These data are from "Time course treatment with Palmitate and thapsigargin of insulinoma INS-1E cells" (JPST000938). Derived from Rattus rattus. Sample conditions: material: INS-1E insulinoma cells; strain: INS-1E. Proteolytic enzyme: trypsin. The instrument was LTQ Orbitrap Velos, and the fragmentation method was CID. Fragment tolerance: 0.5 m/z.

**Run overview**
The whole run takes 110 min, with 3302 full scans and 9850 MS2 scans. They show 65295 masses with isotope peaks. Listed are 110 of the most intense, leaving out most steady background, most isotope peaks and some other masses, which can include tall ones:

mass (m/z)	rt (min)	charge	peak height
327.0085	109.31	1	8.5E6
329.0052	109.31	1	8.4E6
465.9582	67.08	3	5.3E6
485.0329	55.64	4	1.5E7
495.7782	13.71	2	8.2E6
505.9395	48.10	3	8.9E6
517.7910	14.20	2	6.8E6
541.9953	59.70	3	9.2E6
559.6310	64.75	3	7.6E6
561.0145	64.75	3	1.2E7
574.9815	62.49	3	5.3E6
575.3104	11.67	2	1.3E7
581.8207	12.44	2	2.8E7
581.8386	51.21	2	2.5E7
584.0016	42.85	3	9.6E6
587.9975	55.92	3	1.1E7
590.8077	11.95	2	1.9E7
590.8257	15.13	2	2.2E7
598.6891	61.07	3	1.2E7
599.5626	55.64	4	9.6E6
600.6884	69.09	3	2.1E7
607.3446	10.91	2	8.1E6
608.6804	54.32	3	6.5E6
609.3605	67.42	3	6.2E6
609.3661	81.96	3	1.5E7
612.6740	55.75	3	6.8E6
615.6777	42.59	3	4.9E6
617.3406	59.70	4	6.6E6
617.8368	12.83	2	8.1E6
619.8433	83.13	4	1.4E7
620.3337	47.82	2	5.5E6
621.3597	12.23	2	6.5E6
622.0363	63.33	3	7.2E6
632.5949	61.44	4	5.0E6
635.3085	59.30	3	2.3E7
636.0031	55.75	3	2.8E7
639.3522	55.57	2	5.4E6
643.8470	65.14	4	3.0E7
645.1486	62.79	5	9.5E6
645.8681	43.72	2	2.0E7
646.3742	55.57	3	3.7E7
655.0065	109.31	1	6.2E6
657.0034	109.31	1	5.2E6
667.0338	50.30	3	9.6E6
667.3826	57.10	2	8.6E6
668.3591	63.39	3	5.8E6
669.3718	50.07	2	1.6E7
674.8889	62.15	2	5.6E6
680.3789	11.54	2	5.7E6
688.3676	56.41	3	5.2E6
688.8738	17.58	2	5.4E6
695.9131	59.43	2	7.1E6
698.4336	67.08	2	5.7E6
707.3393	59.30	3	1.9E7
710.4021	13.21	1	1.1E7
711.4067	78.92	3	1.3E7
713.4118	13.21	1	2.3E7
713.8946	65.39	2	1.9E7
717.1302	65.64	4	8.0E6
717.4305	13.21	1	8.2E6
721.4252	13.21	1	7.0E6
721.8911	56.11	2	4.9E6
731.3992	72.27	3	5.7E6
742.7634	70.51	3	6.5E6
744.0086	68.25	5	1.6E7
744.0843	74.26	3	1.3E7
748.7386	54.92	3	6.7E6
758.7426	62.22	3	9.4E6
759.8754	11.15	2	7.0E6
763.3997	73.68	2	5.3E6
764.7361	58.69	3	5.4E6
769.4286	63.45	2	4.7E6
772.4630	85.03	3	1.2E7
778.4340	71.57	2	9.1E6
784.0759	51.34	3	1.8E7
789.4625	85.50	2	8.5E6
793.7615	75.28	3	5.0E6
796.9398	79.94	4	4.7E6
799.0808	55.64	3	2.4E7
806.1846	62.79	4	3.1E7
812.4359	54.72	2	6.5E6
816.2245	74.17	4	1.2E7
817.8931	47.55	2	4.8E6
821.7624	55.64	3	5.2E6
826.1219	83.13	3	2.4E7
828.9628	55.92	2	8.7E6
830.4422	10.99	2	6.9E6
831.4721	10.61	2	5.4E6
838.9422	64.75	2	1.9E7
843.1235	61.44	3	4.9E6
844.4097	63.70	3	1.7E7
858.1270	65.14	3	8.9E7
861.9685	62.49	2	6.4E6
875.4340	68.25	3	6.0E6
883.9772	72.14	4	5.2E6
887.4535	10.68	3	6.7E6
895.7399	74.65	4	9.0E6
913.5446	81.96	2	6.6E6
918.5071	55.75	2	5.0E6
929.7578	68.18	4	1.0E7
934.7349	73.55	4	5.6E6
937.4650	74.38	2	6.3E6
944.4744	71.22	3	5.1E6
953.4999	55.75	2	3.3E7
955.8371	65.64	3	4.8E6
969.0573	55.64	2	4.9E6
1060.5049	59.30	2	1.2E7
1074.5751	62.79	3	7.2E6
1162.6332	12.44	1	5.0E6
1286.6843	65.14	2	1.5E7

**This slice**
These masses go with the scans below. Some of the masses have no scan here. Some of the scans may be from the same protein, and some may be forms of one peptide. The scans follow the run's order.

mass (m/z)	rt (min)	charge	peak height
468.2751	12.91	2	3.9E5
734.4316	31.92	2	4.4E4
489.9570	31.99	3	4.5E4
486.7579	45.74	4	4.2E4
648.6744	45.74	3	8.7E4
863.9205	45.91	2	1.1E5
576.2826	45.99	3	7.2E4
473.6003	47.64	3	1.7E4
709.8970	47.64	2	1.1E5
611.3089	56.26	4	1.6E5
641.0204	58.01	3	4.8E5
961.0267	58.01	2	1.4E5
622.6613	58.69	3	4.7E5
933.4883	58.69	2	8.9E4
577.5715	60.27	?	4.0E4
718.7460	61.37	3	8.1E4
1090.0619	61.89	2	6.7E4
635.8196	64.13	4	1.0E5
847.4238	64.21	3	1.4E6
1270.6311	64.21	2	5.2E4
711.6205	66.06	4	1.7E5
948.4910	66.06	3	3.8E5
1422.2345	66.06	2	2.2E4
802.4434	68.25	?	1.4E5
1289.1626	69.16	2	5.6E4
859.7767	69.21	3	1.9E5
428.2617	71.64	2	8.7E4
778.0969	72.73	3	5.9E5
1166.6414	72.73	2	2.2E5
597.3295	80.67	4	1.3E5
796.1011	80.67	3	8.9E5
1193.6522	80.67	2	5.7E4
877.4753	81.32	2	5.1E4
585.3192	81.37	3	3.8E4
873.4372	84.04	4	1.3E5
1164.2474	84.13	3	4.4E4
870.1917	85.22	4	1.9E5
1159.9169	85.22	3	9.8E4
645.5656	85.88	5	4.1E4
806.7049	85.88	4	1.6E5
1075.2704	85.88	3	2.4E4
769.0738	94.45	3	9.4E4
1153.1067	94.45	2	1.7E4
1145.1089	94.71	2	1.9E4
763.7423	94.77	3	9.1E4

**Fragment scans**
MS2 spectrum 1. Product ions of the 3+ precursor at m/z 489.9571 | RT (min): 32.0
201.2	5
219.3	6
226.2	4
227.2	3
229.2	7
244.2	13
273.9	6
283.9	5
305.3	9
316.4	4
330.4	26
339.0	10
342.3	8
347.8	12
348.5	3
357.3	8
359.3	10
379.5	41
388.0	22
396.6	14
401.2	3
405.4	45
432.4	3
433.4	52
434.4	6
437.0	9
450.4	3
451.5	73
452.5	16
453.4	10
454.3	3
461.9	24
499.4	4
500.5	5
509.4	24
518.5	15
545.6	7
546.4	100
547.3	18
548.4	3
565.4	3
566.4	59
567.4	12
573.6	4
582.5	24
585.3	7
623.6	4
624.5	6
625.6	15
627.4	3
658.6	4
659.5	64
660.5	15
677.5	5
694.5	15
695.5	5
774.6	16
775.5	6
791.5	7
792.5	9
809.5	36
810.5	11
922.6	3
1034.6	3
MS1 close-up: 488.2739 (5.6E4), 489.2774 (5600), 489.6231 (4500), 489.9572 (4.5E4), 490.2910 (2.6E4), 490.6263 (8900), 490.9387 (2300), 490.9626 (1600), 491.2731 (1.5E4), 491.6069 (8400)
Peptide call: (+304.21)-QIIDQDK(+304.21) - 0.99
Source protein: Tight junction protein ZO-1 (Tjp1, A0A0G2K2P5, Rattus norvegicus)
Peaks accounted for: y1(2+) (226.2); y2(2+) (283.9); b3(2+) (330.4); y3(2+) (347.8); b4(2+) (388.0); y4(2+) or a1 (405.4); b1 (433.4); y1 (451.5); y1+i (452.5); y5(2+) (461.9); b6(2+) or y6-H2O(2+) (509.4); y6(2+) or a2 (518.5); b2 (546.4); b2+i (547.3); y2 (566.4); y2+i (567.4); b3 (659.5); b3+i (660.5); y3-NH3 (677.5); y3 (694.5); y3+i (695.5); b4 (774.6); b4+i (775.5); y4-H2O (791.5); y4-NH3 (792.5); y4 (809.5); y4+i (810.5); y5 (922.6)

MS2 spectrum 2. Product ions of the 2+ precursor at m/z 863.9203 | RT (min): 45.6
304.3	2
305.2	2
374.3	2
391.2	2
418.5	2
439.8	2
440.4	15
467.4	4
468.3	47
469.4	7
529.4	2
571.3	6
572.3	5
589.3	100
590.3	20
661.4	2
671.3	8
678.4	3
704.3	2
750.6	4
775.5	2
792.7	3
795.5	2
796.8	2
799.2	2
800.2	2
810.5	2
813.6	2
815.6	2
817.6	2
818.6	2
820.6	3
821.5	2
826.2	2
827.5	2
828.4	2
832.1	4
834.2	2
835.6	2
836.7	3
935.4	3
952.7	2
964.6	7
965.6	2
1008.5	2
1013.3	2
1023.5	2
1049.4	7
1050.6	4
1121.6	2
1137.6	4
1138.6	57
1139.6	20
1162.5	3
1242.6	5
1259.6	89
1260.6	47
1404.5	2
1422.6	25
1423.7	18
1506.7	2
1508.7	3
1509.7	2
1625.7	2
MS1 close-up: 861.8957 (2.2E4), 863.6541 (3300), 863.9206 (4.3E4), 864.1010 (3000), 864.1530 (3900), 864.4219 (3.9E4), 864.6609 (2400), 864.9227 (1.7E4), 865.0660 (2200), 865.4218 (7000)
Peptide call: (+304.21)-YPLNC(+57.02)ADPTSER - 0.99
Source protein: Tyrosine-protein phosphatase non-receptor type 11 (Ptpn11, P41499, Rattus norvegicus)
Peaks accounted for: y2 (304.3); y3-NH3 (374.3); y3 (391.2); a1 (440.4); b1 (468.3); b1+i (469.4); y5-H2O (571.3); y5 (589.3); y5+i (590.3); b3-NH3 (661.4); b3 (678.4); y6 (704.3); b4-NH3 (775.5); y8 (935.4); b6 (1023.5); y9 (1049.4); y9+i (1050.6); b7-NH3 (1121.6); b7 (1138.6); b7+i (1139.6); y10 (1162.5); y11-NH3 (1242.6); y11 (1259.6); y11+i (1260.6)

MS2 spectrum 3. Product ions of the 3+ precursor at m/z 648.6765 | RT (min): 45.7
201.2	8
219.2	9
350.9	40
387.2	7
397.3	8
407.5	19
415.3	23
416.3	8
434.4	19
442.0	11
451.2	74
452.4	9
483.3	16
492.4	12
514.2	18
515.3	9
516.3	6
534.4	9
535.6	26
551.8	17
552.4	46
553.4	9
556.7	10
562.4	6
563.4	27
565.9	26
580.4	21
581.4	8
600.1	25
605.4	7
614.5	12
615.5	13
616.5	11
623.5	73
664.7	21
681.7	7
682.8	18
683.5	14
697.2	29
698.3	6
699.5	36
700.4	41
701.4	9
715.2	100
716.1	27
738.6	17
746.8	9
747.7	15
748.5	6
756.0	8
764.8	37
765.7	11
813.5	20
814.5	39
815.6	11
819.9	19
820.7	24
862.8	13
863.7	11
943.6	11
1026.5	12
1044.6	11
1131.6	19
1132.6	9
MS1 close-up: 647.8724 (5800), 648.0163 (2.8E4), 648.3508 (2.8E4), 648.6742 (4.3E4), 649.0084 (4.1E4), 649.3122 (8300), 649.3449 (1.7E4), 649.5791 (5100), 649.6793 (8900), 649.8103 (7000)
Peptide call: (+304.21)-EEHLSTEDFTK(+304.21) - 0.99
Source protein: Villin-1 (Vil1, A6JVU7, Rattus norvegicus)
Peaks accounted for: b3(2+) (350.9); b4(2+) (407.5); b1 (434.4); b5-H2O(2+) (442.0); b6-H2O(2+) (492.4); y2 (552.4); y2+i (553.4); b2 (563.4); b7(2+) (565.9); b9(2+) (697.2); y3 (699.5); b3 (700.4); b3+i (701.4); b10-H2O(2+) (738.6); b10(2+) (747.7); y10(2+) (756.0); b4 (813.5); y4 (814.5); y4+i (815.6); y5 (943.6); y6 (1044.6); y7 (1131.6); y7+i (1132.6)

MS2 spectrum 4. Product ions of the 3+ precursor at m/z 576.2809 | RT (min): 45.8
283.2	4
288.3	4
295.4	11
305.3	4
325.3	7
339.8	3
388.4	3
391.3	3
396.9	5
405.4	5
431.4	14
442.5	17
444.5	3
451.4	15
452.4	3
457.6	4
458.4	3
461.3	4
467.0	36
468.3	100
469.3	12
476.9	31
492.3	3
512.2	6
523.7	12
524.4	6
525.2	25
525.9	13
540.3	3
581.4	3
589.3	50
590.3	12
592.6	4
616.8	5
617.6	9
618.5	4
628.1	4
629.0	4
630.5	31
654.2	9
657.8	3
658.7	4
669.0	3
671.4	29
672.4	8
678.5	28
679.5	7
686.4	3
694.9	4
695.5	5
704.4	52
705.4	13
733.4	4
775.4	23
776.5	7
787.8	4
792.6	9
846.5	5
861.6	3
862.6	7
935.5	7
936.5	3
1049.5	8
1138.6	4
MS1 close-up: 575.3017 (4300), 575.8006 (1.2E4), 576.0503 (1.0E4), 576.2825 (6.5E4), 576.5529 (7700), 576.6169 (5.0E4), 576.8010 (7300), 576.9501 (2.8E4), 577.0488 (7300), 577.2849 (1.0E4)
Same neutral mass as scan 2, in a different charge state and at about the same time. Recurring here: scan 2's b3, b7, y3, y5, y6 and y9.
Peptide call: (+304.21)-YPLNC(+57.02)ADPTSER - 0.99
Source protein: Tyrosine-protein phosphatase non-receptor type 11 (Ptpn11, P41499, Rattus norvegicus)
Peaks accounted for: y5(2+) (295.4); y7(2+) (388.4); y3 (391.3); b1 or y8(2+) (468.3); b5(2+) (476.9); y4 (492.3); y9(2+) (525.2); y5 (589.3); y5+i (590.3); y11(2+) (630.5); b9(2+) (669.0); b3 (678.5); b3+i (679.5); y6-H2O (686.4); y6 (704.4); y6+i (705.4); y7 (775.4); y7+i (776.5); b4 (792.6); y9 (1049.5); b7 (1138.6)

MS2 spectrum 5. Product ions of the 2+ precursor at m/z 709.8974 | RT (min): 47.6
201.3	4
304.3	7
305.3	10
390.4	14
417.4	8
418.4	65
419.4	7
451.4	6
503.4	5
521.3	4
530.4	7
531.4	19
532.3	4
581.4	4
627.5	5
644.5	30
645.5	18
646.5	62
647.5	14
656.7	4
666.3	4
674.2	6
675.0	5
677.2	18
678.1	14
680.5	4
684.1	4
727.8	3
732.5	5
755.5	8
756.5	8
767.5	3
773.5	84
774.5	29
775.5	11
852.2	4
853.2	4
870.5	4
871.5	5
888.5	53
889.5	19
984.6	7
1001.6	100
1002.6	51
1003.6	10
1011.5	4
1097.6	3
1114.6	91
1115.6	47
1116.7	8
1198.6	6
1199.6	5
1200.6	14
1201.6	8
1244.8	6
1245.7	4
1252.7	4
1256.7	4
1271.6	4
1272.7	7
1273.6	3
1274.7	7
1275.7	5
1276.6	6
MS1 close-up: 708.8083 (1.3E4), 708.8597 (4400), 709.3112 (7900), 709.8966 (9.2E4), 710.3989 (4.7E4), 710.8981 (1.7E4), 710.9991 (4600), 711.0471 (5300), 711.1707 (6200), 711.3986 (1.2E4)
Peptide call: (+304.21)-IIDENNLQR - 0.99
Source protein: Ac2-233 (Igtp, Q7TPJ1, Rattus norvegicus)
Peaks accounted for: a1 (390.4); b1 (418.4); b1+i (419.4); a2 (503.4); y4 (530.4); b2 (531.4); b2+i (532.3); y5 (644.5); b3 (646.5); b3+i (647.5); y6-H2O (755.5); y6 (773.5); y6+i (774.5); b4 (775.5); y7-H2O (870.5); y7 (888.5); y8-NH3 (984.6); y8 (1001.6); y8+i (1002.6); b8 (1244.8); b8+i (1245.7)

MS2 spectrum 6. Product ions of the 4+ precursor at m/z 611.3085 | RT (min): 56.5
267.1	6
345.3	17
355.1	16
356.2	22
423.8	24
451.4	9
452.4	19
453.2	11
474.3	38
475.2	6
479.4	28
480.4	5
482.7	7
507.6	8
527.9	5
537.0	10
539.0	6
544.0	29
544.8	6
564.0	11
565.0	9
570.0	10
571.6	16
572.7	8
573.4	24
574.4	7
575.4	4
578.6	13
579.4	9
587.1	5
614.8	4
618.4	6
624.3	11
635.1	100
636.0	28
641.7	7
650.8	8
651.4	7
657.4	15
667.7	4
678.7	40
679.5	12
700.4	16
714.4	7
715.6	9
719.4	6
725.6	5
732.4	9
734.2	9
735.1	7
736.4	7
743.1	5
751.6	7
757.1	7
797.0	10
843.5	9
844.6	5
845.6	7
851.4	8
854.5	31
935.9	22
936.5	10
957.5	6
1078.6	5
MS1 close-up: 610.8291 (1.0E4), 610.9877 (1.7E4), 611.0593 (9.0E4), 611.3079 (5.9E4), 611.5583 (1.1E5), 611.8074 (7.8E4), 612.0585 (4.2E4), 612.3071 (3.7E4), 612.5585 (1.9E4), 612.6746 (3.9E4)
Peptide call: (+304.21)-FFDENESPVDPQHGSK(+304.21) via the M+1 peak - 0.98
Source protein: Protein GOLM2 (Golm2, D3ZW58, Rattus norvegicus)
Peaks accounted for: y9(3+) (423.8); y1 (451.4); b1 (452.4); y6(2+) or b5(2+) (479.4); y7(2+) (537.0); b6(2+) (544.0); y9(2+) (635.1); y10(2+) (678.7); y4 (732.4); b4 or y5-NH3 (843.5)

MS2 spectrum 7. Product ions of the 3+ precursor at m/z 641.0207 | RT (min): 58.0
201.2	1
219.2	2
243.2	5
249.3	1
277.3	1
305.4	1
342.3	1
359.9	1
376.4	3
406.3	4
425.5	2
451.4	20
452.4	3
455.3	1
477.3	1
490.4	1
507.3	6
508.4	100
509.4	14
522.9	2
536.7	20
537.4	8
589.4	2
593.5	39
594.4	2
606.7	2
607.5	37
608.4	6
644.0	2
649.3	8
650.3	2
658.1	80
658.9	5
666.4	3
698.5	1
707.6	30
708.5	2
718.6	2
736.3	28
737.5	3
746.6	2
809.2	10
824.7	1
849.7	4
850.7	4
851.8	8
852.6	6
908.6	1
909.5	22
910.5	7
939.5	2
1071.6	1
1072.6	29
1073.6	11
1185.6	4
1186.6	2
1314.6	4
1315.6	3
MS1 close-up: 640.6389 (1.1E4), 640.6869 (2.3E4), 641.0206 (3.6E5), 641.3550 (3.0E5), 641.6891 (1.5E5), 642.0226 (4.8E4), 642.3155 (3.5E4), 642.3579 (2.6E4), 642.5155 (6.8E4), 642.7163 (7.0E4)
Peptide call: (+304.21)-ATGDPYYLEVGK(+304.21) - 0.99
Source protein: alpha-1,2-Mannosidase (Edem3, A0A8I6AKY3, Rattus norvegicus)
Peaks accounted for: b1 (376.4); y1 (451.4); y1+i (452.4); b2 (477.3); y2 (508.4); y2+i (509.4); b7(2+) (536.7); b8(2+) (593.5); y3 (607.5); y3+i (608.4); b4 (649.3); b4+i (650.3); b9(2+) (658.1); b10(2+) (707.6); b11(2+) or y4 (736.3); y5 (849.7); b6 (909.5); b6+i (910.5); b7 (1072.6); b7+i (1073.6); b8 (1185.6); b8+i (1186.6); b9 (1314.6); b9+i (1315.6)

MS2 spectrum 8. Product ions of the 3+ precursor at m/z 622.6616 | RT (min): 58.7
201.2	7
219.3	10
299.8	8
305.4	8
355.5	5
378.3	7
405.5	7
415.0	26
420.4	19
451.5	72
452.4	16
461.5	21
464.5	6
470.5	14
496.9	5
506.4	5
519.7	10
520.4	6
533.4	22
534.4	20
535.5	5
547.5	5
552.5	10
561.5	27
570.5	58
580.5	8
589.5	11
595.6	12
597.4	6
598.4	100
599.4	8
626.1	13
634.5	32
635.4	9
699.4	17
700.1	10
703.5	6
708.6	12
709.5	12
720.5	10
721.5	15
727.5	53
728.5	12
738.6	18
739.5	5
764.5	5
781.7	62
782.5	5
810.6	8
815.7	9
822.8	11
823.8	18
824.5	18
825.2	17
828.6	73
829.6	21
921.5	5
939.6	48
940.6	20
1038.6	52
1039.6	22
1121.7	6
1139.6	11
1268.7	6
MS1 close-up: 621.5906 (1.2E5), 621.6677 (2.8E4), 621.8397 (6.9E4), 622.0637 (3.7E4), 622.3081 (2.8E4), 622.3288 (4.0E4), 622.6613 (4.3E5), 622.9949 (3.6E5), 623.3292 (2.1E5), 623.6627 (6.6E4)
Peptide call: (+304.21)-DLTSW(+31.99)VTEM(+15.99)K(+304.21) - 0.90
Source protein: Spectrin alpha chain, non-erythrocytic 1 (Sptan1, P16086, Rattus norvegicus)
Peaks accounted for: y2(2+) (299.8); y4(2+) (415.0); b1 (420.4); y1 (451.5); y1+i (452.4); b5-H2O(2+) (461.5); y5(2+) (464.5); b5(2+) (470.5); b6(2+) (519.7); b2 (533.4); b7-H2O(2+) (561.5); b7(2+) (570.5); y2-H2O (580.5); y2 (598.4); y2+i (599.4); b8-H2O(2+) (626.1); b3 (634.5); b3+i (635.4); b9-H2O(2+) (699.4); b4-H2O (703.5); b9(2+) (708.6); y3-H2O (709.5); b4 (721.5); y3 (727.5); y3+i (728.5); y4-H2O (810.6); y4 (828.6); y4+i (829.6); b5-H2O (921.5); b5 (939.6); b5+i (940.6); b6 (1038.6); b6+i (1039.6); b7-H2O (1121.7); b7 (1139.6); b8 (1268.7)

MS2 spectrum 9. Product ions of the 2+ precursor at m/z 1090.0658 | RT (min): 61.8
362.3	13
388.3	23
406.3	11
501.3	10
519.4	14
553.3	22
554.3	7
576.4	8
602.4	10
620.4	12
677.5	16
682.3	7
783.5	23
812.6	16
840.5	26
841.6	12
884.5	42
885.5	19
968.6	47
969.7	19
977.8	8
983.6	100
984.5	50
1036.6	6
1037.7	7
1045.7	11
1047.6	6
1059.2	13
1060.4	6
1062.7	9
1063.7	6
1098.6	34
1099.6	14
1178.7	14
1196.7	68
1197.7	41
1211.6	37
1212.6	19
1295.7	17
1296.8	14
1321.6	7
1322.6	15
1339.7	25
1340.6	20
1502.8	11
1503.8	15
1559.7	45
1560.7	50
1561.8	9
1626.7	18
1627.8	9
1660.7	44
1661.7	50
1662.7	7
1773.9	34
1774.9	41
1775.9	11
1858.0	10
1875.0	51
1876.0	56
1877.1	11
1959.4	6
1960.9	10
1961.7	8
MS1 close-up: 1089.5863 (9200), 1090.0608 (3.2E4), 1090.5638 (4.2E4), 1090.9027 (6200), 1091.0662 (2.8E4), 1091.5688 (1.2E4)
Peptide call: (+304.21)-TLTGYQIDVTTESQYR - 0.99
Source protein: Mitotic arrest deficient 1 like 1 (Mad1l1, A0A8I6A596, Rattus norvegicus)
Peaks accounted for: b1 (406.3); b2-H2O (501.3); b2 (519.4); y4 (553.3); y4+i (554.3); b3-H2O (602.4); b3 (620.4); b4 (677.5); y5 (682.3); y6 (783.5); a5 (812.6); b5 (840.5); b5+i (841.6); y7 (884.5); y7+i (885.5); b6 (968.6); b6+i (969.7); y8 (983.6); y8+i (984.5); y9 (1098.6); y9+i (1099.6); b8-H2O (1178.7); b8 (1196.7); b8+i (1197.7); y10 (1211.6); y10+i (1212.6); b9 (1295.7); b9+i (1296.8); y11-H2O (1321.6); y11-NH3 (1322.6); y11 (1339.7); y11+i (1340.6); y12 (1502.8); y13 (1559.7); y13+i (1560.7); b12 (1626.7); b12+i (1627.8); y14 (1660.7); y14+i (1661.7); y15 (1773.9); y15+i (1774.9)

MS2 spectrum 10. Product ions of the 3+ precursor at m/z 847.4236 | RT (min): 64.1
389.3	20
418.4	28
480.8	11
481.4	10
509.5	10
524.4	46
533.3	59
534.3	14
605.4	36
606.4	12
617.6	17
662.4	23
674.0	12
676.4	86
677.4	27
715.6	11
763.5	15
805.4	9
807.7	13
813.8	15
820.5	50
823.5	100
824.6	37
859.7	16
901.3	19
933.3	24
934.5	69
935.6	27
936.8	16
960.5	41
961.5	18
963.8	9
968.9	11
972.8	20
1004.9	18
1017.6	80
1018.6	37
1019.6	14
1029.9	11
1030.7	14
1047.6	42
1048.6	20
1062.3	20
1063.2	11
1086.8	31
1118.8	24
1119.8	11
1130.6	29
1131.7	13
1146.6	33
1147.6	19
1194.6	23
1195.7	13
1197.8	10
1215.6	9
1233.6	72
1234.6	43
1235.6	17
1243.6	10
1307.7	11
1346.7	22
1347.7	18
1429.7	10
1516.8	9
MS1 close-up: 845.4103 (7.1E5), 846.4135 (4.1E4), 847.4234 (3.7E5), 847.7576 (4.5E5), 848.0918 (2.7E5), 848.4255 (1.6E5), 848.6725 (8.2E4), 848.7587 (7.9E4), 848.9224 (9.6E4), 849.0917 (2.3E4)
Peptide call: (+304.21)-LDETGNLM(+15.99)ISEGHFASETIR - 0.99
Source protein: Spectrin alpha chain, non-erythrocytic 1 (Sptan1, P16086, Rattus norvegicus)
Peaks accounted for: y3 (389.3); b1 (418.4); y8(2+) (480.8); y9(2+) (509.5); b7(2+) (524.4); b2 (533.3); b2+i (534.3); y5 (605.4); y5+i (606.4); y11(2+) (617.6); b3 (662.4); y12(2+) (674.0); y6 (676.4); y6+i (677.4); b4 (763.5); b5 (820.5); y7 (823.5); y7+i (824.6); b13(2+) (859.7); b14(2+) (933.3); b6 (934.5); b6+i (935.6); y8 (960.5); y8+i (961.5); y18(2+) (1004.9); y9 (1017.6); y9+i (1018.6); b7 (1047.6); b7+i (1048.6); y19(2+) (1062.3); y10 (1146.6); y10+i (1147.6); b8 (1194.6); b8+i (1195.7); y11-H2O (1215.6); y11 (1233.6); y11+i (1234.6); b9 (1307.7); y12 (1346.7); y12+i (1347.7)

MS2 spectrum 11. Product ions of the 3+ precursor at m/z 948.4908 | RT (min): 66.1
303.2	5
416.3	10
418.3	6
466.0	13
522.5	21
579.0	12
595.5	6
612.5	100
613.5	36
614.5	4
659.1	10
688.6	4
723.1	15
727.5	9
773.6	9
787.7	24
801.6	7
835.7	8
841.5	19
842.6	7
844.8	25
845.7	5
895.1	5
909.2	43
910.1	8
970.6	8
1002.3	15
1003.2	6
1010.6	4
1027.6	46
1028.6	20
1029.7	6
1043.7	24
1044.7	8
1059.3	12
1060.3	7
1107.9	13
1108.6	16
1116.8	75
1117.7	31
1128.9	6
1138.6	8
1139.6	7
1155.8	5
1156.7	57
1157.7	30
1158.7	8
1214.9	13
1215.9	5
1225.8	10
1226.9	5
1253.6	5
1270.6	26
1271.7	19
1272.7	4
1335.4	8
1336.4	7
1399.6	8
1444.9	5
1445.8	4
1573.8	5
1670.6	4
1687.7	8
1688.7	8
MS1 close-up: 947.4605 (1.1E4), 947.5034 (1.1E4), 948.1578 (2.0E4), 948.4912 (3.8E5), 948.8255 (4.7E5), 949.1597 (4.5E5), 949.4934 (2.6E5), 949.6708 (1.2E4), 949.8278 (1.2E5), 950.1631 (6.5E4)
Peptide call: (+304.21)-LRNIELIC(+57.02)QENEGENDPVLQR - 0.99
Source protein: Microtubule-associated protein RP/EB family member 1 (Mapre1, Q66HR2, Rattus norvegicus)
Peaks accounted for: y2 (303.2); y3 (416.3); b1 (418.3); b5(2+) (466.0); b6(2+) (522.5); y10(2+) or b7(2+) (579.0); y5-NH3 (595.5); y5 (612.5); y5+i (613.5); b8(2+) (659.1); b3 (688.6); b9(2+) (723.1); y6 (727.5); a4 (773.6); b10(2+) (787.7); b4 (801.6); b11-H2O(2+) or y14-H2O(2+) (835.7); y7 (841.5); y7+i (842.6); b11(2+) or y14(2+) (844.8); b12(2+) (909.2); y8 (970.6); b14(2+) (1002.3); y9-NH3 (1010.6); y9 (1027.6); y9+i (1028.6); b6 (1043.7); b6+i (1044.7); b15(2+) (1059.3); b16-H2O(2+) (1107.9); b16(2+) (1116.8); a7 (1128.9); y10-H2O (1138.6); b7 or y10 (1156.7); b18(2+) (1214.9); y11-NH3 (1253.6); y11 (1270.6); y11+i (1271.7); b20(2+) (1335.4); y12 (1399.6); b9 (1444.9); b9+i (1445.8); b10 (1573.8); y14 (1687.7); y14+i (1688.7)

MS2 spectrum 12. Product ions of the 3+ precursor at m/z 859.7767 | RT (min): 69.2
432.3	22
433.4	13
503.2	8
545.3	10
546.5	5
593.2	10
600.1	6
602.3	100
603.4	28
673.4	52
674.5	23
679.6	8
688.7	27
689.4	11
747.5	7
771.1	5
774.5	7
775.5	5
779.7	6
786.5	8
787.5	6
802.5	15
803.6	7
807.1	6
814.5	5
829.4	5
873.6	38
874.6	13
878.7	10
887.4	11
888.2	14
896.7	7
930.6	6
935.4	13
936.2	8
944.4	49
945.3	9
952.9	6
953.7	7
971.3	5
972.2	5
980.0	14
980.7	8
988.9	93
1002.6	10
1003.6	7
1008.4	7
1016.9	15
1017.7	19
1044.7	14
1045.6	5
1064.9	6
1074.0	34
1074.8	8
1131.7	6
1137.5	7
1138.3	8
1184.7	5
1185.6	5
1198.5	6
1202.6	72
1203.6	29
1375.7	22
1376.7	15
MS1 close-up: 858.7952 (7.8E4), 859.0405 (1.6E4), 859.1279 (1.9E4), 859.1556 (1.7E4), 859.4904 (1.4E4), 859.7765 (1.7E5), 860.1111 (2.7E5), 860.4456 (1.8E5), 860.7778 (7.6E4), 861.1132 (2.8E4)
Peptide call: (+304.21)-QQQLAGNGTPFEESLAGLQER - 0.99
Source protein: Signal transducer and activator of transcription (Stat6, A0ABK0M257, Rattus norvegicus)
Peaks accounted for: y3 (432.3); y4 (545.3); y5 (602.3); y5+i (603.4); y6 (673.4); y6+i (674.5); y12(2+) (688.7); b3 (689.4); y7 (786.5); b4 (802.5); b4+i (803.6); y8 or b5 (873.6); b14(2+) (896.7); b6 (930.6); b16(2+) (988.9); y9 (1002.6); y9+i (1003.6); b7 (1044.7); b7+i (1045.6); b18(2+) (1074.0); y10 (1131.7); b9-H2O (1184.7); b9-NH3 (1185.6); b20(2+) or b9 (1202.6); y12 (1375.7); y12+i (1376.7)

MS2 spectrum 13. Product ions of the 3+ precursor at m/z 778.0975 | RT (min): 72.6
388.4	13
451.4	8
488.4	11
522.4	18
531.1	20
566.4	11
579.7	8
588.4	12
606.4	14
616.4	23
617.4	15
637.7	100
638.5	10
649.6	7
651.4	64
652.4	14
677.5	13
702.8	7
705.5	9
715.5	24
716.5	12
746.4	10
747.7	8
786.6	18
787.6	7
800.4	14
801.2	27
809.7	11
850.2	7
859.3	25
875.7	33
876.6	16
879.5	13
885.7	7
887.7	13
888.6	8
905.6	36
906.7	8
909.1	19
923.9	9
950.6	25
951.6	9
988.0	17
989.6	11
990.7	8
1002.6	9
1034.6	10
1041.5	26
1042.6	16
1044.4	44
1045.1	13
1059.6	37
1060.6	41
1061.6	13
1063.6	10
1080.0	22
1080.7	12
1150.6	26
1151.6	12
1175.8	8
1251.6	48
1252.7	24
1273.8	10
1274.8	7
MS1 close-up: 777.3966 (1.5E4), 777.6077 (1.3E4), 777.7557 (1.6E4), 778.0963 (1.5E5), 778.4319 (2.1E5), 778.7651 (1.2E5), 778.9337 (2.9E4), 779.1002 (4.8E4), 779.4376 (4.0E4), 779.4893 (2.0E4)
Peptide call: (+304.21)-SLSLAVNANVGDTAVQELAR - 0.99
Source protein: F-box/LRR-repeat protein 15 (Fbxl15, D4ABB4, Rattus norvegicus)
Peaks accounted for: y4 (488.4); y5 (616.4); b10(2+) (637.7); a4 (677.5); b4 (705.5); y6 (715.5); y6+i (716.5); y7 (786.6); y7+i (787.6); b14(2+) (809.7); b15-H2O(2+) (850.2); b15(2+) (859.3); b6 (875.7); b6+i (876.6); y8 (887.7); y8+i (888.6); y18-H2O(2+) (905.6); b7 (989.6); b7+i (990.7); y9 (1002.6); b18(2+) (1044.4); y10 (1059.6); b8 (1060.6); b8+i (1061.6); b10 (1273.8); b10+i (1274.8)

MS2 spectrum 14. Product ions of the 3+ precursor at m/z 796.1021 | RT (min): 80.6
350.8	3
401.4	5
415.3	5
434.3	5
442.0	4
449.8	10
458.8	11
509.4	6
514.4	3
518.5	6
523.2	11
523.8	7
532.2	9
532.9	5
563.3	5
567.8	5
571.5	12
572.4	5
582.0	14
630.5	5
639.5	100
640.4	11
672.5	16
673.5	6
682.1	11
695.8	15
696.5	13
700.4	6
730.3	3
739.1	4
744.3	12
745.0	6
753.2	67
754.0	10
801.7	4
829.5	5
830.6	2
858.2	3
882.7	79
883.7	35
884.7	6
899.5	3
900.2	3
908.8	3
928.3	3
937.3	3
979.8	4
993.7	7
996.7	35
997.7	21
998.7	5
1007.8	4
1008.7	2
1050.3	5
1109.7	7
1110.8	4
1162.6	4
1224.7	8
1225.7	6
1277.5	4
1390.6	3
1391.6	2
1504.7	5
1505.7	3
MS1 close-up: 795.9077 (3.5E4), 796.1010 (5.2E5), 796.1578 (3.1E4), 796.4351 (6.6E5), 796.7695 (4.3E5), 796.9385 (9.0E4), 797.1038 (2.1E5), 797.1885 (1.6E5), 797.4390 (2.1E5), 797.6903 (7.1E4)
Peptide call: (+304.21)-EEHESFVDINPLTGIILR - 0.99
Source protein: Lysosome membrane protein 2 (Scarb2, P27615, Rattus norvegicus)
Peaks accounted for: b3(2+) (350.8); y3 (401.4); b4(2+) (415.3); b1 (434.3); y8(2+) (442.0); b5-H2O(2+) (449.8); b5(2+) (458.8); y4 (514.4); b6(2+) (532.2); b2 (563.3); y5 (571.5); y5+i (572.4); b7(2+) (582.0); b8(2+) (639.5); y6 (672.5); y6+i (673.5); b9(2+) (695.8); b3 (700.4); b10-H2O(2+) or b10-NH3(2+) (744.3); b10(2+) (753.2); b4 (829.5); b4+i (830.6); y8 (882.7); y8+i (883.7); b15(2+) (993.7); y9 (996.7); y9+i (997.7); b16(2+) (1050.3); y10 (1109.7); y10+i (1110.8); b7 (1162.6); y11 (1224.7); y11+i (1225.7); b9 (1390.6); b9+i (1391.6); b10 (1504.7); b10+i (1505.7)

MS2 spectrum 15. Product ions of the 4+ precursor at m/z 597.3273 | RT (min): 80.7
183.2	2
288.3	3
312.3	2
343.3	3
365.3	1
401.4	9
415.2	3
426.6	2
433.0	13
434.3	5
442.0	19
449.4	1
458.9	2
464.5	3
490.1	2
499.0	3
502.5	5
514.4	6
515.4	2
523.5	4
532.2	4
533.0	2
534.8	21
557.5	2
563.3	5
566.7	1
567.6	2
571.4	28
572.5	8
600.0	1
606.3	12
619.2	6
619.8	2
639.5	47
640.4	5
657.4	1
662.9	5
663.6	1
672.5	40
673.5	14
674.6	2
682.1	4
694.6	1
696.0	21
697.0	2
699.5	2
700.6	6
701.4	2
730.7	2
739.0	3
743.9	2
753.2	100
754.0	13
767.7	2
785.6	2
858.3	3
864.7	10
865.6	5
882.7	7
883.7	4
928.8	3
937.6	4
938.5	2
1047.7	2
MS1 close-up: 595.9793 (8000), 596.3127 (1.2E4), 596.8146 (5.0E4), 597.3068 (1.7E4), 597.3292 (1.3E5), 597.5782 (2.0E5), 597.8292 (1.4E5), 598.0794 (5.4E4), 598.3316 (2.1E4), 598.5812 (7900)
The same neutral mass as scan 14, at another charge and at about the same time. Recurring here: scan 14's b9(2+), b10(2+), y3, y4, y5, y6, y8 and y8(2+).
Peptide call: (+304.21)-EEHESFVDINPLTGIILR - 0.99
Source protein: Lysosome membrane protein 2 (Scarb2, P27615, Rattus norvegicus)
Peaks accounted for: y2 (288.3); y3 (401.4); b4(2+) (415.2); b1 (434.3); y8(2+) (442.0); y9(2+) (499.0); y4 (514.4); y4+i (515.4); b2 (563.3); y5 (571.4); y5+i (572.5); b8(2+) (639.5); y6 (672.5); y6+i (673.5); b9(2+) (696.0); b10(2+) (753.2); y8-H2O (864.7); y8 (882.7); y8+i (883.7)

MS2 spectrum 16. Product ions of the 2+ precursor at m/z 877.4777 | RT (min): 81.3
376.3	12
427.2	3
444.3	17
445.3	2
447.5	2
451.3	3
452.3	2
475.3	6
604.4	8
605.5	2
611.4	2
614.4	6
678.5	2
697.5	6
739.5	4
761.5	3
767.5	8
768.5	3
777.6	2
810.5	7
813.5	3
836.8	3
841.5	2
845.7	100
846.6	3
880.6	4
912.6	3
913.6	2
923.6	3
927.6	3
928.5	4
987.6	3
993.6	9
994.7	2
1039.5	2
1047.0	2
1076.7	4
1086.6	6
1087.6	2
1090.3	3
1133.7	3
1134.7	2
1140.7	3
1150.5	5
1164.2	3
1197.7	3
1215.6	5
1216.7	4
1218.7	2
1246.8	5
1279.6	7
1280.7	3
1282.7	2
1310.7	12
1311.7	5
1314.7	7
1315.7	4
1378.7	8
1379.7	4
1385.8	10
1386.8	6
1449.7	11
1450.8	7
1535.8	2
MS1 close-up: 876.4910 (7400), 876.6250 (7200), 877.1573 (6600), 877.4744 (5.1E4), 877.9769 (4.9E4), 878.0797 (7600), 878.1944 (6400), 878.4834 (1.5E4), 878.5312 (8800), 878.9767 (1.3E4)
Peptide call: (+304.21)-AVEYLLM(+15.99)GIPGDR - 0.99
Source protein: UV excision repair protein RAD23 homolog B (Rad23b, Q4KMA2, Rattus norvegicus)
Peaks accounted for: b1 (376.3); y4-NH3 (427.2); y4 (444.3); y4+i (445.3); a2 (447.5); b2 (475.3); b3 (604.4); b3+i (605.5); y6 (614.4); a4 (739.5); y7 (761.5); b4 (767.5); b4+i (768.5); b5 (880.6); y9 (987.6); b6 (993.6); b6+i (994.7); b7 (1140.7); y10 (1150.5); b8 (1197.7); y11 (1279.6); y11+i (1280.7); b9 (1310.7); b9+i (1311.7); y12 (1378.7); y12+i (1379.7)

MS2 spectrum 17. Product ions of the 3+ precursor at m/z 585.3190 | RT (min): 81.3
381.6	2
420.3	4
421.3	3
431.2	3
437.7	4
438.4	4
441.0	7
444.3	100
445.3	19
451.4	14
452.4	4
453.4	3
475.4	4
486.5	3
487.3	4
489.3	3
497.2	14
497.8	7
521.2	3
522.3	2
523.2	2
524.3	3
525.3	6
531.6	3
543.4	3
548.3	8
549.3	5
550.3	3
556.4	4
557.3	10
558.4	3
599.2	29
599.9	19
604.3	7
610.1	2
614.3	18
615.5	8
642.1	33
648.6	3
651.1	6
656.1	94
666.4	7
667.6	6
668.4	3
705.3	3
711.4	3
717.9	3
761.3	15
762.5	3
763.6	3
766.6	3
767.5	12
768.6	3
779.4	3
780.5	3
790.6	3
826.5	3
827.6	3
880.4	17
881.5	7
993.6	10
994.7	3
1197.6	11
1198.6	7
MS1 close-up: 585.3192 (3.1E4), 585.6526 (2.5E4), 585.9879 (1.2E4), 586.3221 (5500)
Same neutral mass as scan 16, in a different charge state and at about the same time. The peaks in common include that scan's b3, b4, b5, b6, b8, y4, y6 and y7.
Peptide call: (+304.21)-AVEYLLM(+15.99)GIPGDR - 0.99
Source protein: UV excision repair protein RAD23 homolog B (Rad23b, Q4KMA2, Rattus norvegicus)
Peaks accounted for: y8(2+) (437.7); y4 (444.3); y4+i (445.3); b2 (475.4); b6(2+) (497.2); y5 (557.3); y5+i (558.4); b8(2+) (599.2); b3 (604.3); y6 (614.3); y6+i (615.5); b9(2+) (656.1); y7 (761.3); y7+i (762.5); b4 (767.5); b4+i (768.6); b5 (880.4); b5+i (881.5); b6 (993.6); b6+i (994.7); b8 (1197.6); b8+i (1198.6)

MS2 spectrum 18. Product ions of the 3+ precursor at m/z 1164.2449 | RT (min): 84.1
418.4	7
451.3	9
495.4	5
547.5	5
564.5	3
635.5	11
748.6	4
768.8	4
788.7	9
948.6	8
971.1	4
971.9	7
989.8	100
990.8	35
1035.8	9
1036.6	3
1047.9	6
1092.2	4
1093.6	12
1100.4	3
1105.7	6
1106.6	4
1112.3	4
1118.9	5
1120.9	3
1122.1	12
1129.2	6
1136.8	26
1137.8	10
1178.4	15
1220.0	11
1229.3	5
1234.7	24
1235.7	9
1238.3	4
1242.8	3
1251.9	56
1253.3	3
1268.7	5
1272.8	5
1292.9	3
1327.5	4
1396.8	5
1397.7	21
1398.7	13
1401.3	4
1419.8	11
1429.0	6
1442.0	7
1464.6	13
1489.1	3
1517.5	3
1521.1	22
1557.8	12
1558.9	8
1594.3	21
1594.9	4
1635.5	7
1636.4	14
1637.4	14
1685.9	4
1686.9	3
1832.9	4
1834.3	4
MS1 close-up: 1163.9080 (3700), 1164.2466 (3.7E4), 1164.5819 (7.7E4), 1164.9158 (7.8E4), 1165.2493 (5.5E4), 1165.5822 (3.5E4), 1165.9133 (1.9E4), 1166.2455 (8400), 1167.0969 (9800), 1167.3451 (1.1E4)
Peptide call: (+304.21)-IEQLC(+57.02)SGAAYC(+57.02)QFM(+15.99)DM(+15.99)LFPGSIALK(+304.21) - 0.99
Source protein: Microtubule-associated protein RP/EB family member 1 (Mapre1, Q66HR2, Rattus norvegicus)
Peaks accounted for: y1 (451.3); y7(2+) (495.4); y2 (564.5); y3 (635.5); y4 (748.6); b4 (788.7); b5 (948.6); y7 (989.8); y7+i (990.8); y16(2+) (1129.2); y8 (1136.8); y8+i (1137.8); b17(2+) (1178.4); y19-H2O(2+) or y19-NH3(2+) (1220.0); b9 (1234.7); b9+i (1235.7); b18-H2O(2+) (1242.8); b18(2+) (1251.9); y10 (1396.8); b10 (1397.7); b10+i (1398.7); b22-H2O(2+) (1419.8); b24(2+) (1521.1); b11 (1557.8); b11+i (1558.9); b12 (1685.9); b12+i (1686.9); b13 (1832.9)

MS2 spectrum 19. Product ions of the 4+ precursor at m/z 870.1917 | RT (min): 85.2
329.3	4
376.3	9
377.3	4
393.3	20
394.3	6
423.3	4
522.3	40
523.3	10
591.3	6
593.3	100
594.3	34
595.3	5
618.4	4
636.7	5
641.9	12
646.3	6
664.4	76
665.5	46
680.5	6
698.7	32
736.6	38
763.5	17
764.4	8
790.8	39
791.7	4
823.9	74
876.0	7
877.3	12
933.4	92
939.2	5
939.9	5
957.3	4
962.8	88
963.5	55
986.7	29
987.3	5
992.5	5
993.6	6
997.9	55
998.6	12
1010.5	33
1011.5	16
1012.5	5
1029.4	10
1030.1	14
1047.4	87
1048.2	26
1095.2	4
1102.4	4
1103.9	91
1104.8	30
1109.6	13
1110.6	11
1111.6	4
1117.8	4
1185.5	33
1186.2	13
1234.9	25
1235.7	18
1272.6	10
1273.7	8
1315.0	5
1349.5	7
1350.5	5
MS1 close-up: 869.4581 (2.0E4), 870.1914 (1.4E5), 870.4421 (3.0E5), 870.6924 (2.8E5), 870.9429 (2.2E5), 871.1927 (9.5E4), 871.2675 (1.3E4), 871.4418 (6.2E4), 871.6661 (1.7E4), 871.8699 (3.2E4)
Peptide call: (+304.21)-VVNAPIFHVNADDPEAVIYVC(+57.02)SVAAEW(+31.99)R - 0.85
Source protein: 2-oxoglutarate dehydrogenase-like, mitochondrial (Ogdhl, D3ZQD3, Rattus norvegicus)
Peaks accounted for: a1 (376.3); y2 (393.3); y2+i (394.3); y3 (522.3); y3+i (523.3); y4 (593.3); y4+i (594.3); y5-H2O (646.3); y5 (664.4); b10(2+) (698.7); y6 (763.5); y6+i (764.4); b16(2+) (997.9); y8 (1010.5); y8+i (1011.5); b17(2+) (1047.4); b18(2+) (1103.9); y9 (1109.6); y9+i (1110.6); b19(2+) (1185.5); b20(2+) (1234.9); y10 (1272.6); y10+i (1273.7); b21(2+) (1315.0)

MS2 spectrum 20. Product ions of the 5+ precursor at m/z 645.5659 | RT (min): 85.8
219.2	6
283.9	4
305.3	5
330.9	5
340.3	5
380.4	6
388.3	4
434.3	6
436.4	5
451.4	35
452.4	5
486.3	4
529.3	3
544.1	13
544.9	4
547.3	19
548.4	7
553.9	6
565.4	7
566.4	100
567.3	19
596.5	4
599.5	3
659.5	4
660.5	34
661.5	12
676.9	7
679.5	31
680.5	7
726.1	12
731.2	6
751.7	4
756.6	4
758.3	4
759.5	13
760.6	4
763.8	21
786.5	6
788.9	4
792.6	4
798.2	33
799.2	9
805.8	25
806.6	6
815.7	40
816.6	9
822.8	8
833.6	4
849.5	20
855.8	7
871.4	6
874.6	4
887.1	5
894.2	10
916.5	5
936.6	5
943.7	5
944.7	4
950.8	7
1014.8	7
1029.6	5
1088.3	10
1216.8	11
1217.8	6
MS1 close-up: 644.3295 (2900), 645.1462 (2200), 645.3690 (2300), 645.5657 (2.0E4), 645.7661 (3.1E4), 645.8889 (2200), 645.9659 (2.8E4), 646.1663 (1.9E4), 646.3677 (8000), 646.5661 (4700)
Peptide call: (+304.21)-ELLVDC(+57.02)YK(+304.21)PTEAFISGLLDK(+304.21) - 0.99
Source protein: Protein phosphatase 1 regulatory subunit 14B (Ppp1r14b, Q8K3F3, Rattus norvegicus)
Peaks accounted for: y3(2+) (340.3); y1 (451.4); y1+i (452.4); b2 (547.3); y2 (566.4); y2+i (567.3); b3 (660.5); y3 (679.5); y3+i (680.5); b4 (759.5); b4+i (760.6); y4 (792.6); y12(2+) (798.2); b8(2+) (815.7); y5 (849.5); b5 (874.6); y6 (936.6); b13(2+) (1088.3); b16(2+) (1216.8)

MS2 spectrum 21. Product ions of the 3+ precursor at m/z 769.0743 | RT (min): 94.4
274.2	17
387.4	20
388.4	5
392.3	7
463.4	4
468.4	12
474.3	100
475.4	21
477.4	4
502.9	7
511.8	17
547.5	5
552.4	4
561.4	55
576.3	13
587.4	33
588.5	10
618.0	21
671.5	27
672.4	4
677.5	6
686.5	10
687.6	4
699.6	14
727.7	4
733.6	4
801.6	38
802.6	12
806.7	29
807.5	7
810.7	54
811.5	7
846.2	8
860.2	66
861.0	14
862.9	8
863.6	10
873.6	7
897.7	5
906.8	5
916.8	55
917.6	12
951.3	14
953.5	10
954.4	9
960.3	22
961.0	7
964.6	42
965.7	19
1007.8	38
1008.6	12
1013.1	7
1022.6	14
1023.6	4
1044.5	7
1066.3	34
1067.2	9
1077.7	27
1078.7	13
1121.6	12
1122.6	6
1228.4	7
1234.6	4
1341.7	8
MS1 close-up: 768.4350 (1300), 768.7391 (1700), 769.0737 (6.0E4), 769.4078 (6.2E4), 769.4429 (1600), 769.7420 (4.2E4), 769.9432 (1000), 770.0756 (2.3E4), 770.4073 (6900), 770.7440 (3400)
Peptide call: (+304.21)-SALTEM(+31.99)C(+57.02)VLYDVLSIVR - 0.90
Source protein: Mediator of RNA polymerase II transcription subunit 17 (Med17, D4ABU0, Rattus norvegicus)
Peaks accounted for: y2 (274.2); y3 (387.4); y3+i (388.4); b1 (392.3); b2 (463.4); y4 (474.3); y4+i (475.4); b3 (576.3); y5 (587.4); y5+i (588.5); b9(2+) (671.5); b4 (677.5); y6 (686.5); y6+i (687.6); y7 (801.6); y7+i (802.6); b11(2+) (810.7); b12(2+) (860.2); b13(2+) (916.8); b14-H2O(2+) (951.3); b14(2+) (960.3); y8 (964.6); y8+i (965.7); b15-H2O(2+) (1007.8); b16(2+) (1066.3); y9 (1077.7); y9+i (1078.7); b9 (1341.7)

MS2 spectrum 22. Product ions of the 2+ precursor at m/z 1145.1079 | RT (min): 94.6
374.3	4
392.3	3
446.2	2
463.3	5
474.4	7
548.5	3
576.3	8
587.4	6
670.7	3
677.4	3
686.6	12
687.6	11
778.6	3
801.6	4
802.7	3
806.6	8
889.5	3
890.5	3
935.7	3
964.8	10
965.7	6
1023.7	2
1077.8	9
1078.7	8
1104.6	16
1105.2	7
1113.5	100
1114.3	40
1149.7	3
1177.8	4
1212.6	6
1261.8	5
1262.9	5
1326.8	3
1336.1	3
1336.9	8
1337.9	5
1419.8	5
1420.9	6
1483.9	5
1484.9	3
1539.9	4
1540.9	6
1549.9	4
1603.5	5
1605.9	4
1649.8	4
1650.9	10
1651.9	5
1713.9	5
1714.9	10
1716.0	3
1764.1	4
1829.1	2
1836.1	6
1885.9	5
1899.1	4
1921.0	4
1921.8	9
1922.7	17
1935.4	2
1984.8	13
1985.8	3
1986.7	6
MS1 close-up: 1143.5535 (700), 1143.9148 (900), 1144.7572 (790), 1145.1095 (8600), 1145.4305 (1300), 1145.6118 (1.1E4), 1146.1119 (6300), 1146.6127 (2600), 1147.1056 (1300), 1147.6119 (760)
Compared with scan 21, this peptide measures about 16.00 Da lighter. Recurring here: that scan's b3, b4, y4, y5, y6, y7, y8 and y9.
Peptide call: (+304.21)-SALTEM(+15.99)C(+57.02)VLYDVLSIVR - 0.99
Source protein: Mediator of RNA polymerase II transcription subunit 17 (Med17, D4ABU0, Rattus norvegicus)
Peaks accounted for: b1 (392.3); b2 (463.3); y4 (474.4); a3 (548.5); b3 (576.3); y5 (587.4); b4 (677.4); y6 (686.6); a5 (778.6); y7 (801.6); b5 (806.6); b6-H2O (935.7); y8 (964.8); y8+i (965.7); y9 (1077.8); y9+i (1078.7); b7 (1113.5); b8 (1212.6); y11 (1336.9); y11+i (1337.9); y12 (1483.9); y12+i (1484.9); y14 (1713.9)

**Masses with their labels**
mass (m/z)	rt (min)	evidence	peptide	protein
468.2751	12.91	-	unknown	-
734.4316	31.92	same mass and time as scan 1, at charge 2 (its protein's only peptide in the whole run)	(+304.21)-QIIDQDK(+304.21)	Tjp1 (rests on one peptide)
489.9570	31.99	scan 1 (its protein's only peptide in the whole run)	(+304.21)-QIIDQDK(+304.21)	Tjp1 (rests on one peptide)
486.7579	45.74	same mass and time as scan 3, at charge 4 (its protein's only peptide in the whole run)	(+304.21)-EEHLSTEDFTK(+304.21)	Vil1 (rests on one peptide)
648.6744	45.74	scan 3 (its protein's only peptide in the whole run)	(+304.21)-EEHLSTEDFTK(+304.21)	Vil1 (rests on one peptide)
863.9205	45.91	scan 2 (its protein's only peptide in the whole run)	(+304.21)-YPLNC(+57.02)ADPTSER	Ptpn11 (rests on one peptide)
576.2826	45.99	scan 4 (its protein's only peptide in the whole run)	(+304.21)-YPLNC(+57.02)ADPTSER	Ptpn11 (rests on one peptide)
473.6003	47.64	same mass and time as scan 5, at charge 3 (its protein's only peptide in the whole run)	(+304.21)-IIDENNLQR	Igtp (rests on one peptide)
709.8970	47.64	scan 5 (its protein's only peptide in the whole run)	(+304.21)-IIDENNLQR	Igtp (rests on one peptide)
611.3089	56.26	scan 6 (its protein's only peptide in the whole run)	(+304.21)-FFDENESPVDPQHGSK(+304.21) via the M+1 peak	Golm2 (rests on one peptide)
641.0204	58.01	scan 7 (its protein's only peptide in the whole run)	(+304.21)-ATGDPYYLEVGK(+304.21)	Edem3 (rests on one peptide)
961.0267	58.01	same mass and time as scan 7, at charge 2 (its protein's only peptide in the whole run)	(+304.21)-ATGDPYYLEVGK(+304.21)	Edem3 (rests on one peptide)
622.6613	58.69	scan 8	(+304.21)-DLTSW(+31.99)VTEM(+15.99)K(+304.21)	Sptan1
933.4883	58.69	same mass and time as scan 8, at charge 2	(+304.21)-DLTSW(+31.99)VTEM(+15.99)K(+304.21)	Sptan1
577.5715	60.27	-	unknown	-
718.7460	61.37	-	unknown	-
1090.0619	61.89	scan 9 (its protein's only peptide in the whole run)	(+304.21)-TLTGYQIDVTTESQYR	Mad1l1 (rests on one peptide)
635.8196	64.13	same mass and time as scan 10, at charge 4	(+304.21)-LDETGNLM(+15.99)ISEGHFASETIR	Sptan1
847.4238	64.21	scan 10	(+304.21)-LDETGNLM(+15.99)ISEGHFASETIR	Sptan1
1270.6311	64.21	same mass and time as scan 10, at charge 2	(+304.21)-LDETGNLM(+15.99)ISEGHFASETIR	Sptan1
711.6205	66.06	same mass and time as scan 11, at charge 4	(+304.21)-LRNIELIC(+57.02)QENEGENDPVLQR	Mapre1
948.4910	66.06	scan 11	(+304.21)-LRNIELIC(+57.02)QENEGENDPVLQR	Mapre1
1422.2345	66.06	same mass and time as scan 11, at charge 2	(+304.21)-LRNIELIC(+57.02)QENEGENDPVLQR	Mapre1
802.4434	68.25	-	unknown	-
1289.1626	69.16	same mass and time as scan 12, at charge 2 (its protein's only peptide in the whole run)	(+304.21)-QQQLAGNGTPFEESLAGLQER	Stat6 (rests on one peptide)
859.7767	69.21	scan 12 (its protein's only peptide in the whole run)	(+304.21)-QQQLAGNGTPFEESLAGLQER	Stat6 (rests on one peptide)
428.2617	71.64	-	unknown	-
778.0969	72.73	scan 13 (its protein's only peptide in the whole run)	(+304.21)-SLSLAVNANVGDTAVQELAR	Fbxl15 (rests on one peptide)
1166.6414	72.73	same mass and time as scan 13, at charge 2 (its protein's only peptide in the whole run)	(+304.21)-SLSLAVNANVGDTAVQELAR	Fbxl15 (rests on one peptide)
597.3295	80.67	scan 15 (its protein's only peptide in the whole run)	(+304.21)-EEHESFVDINPLTGIILR	Scarb2 (rests on one peptide)
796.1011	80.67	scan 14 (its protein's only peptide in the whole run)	(+304.21)-EEHESFVDINPLTGIILR	Scarb2 (rests on one peptide)
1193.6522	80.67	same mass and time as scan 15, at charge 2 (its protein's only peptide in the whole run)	(+304.21)-EEHESFVDINPLTGIILR	Scarb2 (rests on one peptide)
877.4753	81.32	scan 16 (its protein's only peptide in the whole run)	(+304.21)-AVEYLLM(+15.99)GIPGDR	Rad23b (rests on one peptide)
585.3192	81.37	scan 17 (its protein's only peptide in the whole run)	(+304.21)-AVEYLLM(+15.99)GIPGDR	Rad23b (rests on one peptide)
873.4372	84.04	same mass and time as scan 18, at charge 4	(+304.21)-IEQLC(+57.02)SGAAYC(+57.02)QFM(+15.99)DM(+15.99)LFPGSIALK(+304.21)	Mapre1
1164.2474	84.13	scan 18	(+304.21)-IEQLC(+57.02)SGAAYC(+57.02)QFM(+15.99)DM(+15.99)LFPGSIALK(+304.21)	Mapre1
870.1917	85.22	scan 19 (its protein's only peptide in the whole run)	(+304.21)-VVNAPIFHVNADDPEAVIYVC(+57.02)SVAAEW(+31.99)R	Ogdhl (rests on one peptide)
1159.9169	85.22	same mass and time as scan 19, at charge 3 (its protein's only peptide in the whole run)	(+304.21)-VVNAPIFHVNADDPEAVIYVC(+57.02)SVAAEW(+31.99)R	Ogdhl (rests on one peptide)
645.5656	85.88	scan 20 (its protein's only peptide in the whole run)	(+304.21)-ELLVDC(+57.02)YK(+304.21)PTEAFISGLLDK(+304.21)	Ppp1r14b (rests on one peptide)
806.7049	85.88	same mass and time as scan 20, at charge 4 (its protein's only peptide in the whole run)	(+304.21)-ELLVDC(+57.02)YK(+304.21)PTEAFISGLLDK(+304.21)	Ppp1r14b (rests on one peptide)
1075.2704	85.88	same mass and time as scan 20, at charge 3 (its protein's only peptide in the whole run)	(+304.21)-ELLVDC(+57.02)YK(+304.21)PTEAFISGLLDK(+304.21)	Ppp1r14b (rests on one peptide)
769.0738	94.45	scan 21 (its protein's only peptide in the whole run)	(+304.21)-SALTEM(+31.99)C(+57.02)VLYDVLSIVR	Med17 (rests on one peptide)
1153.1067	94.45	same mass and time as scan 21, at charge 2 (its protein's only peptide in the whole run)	(+304.21)-SALTEM(+31.99)C(+57.02)VLYDVLSIVR	Med17 (rests on one peptide)
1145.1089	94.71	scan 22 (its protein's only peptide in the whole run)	(+304.21)-SALTEM(+15.99)C(+57.02)VLYDVLSIVR	Med17 (rests on one peptide)
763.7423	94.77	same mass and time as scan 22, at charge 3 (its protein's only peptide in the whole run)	(+304.21)-SALTEM(+15.99)C(+57.02)VLYDVLSIVR	Med17 (rests on one peptide)

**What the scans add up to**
- Scans 8 and 10: 2 peptides of Spectrin alpha chain, non-erythrocytic 1 (Sptan1, P16086, Rattus norvegicus). These scans cover residues 102-121 and 372-381 of its 2472 residues.
- Scans 11 and 18: 2 peptides of Microtubule-associated protein RP/EB family member 1 (Mapre1, Q66HR2, Rattus norvegicus). These scans cover residues 35-59 and 221-241 of its 268 residues.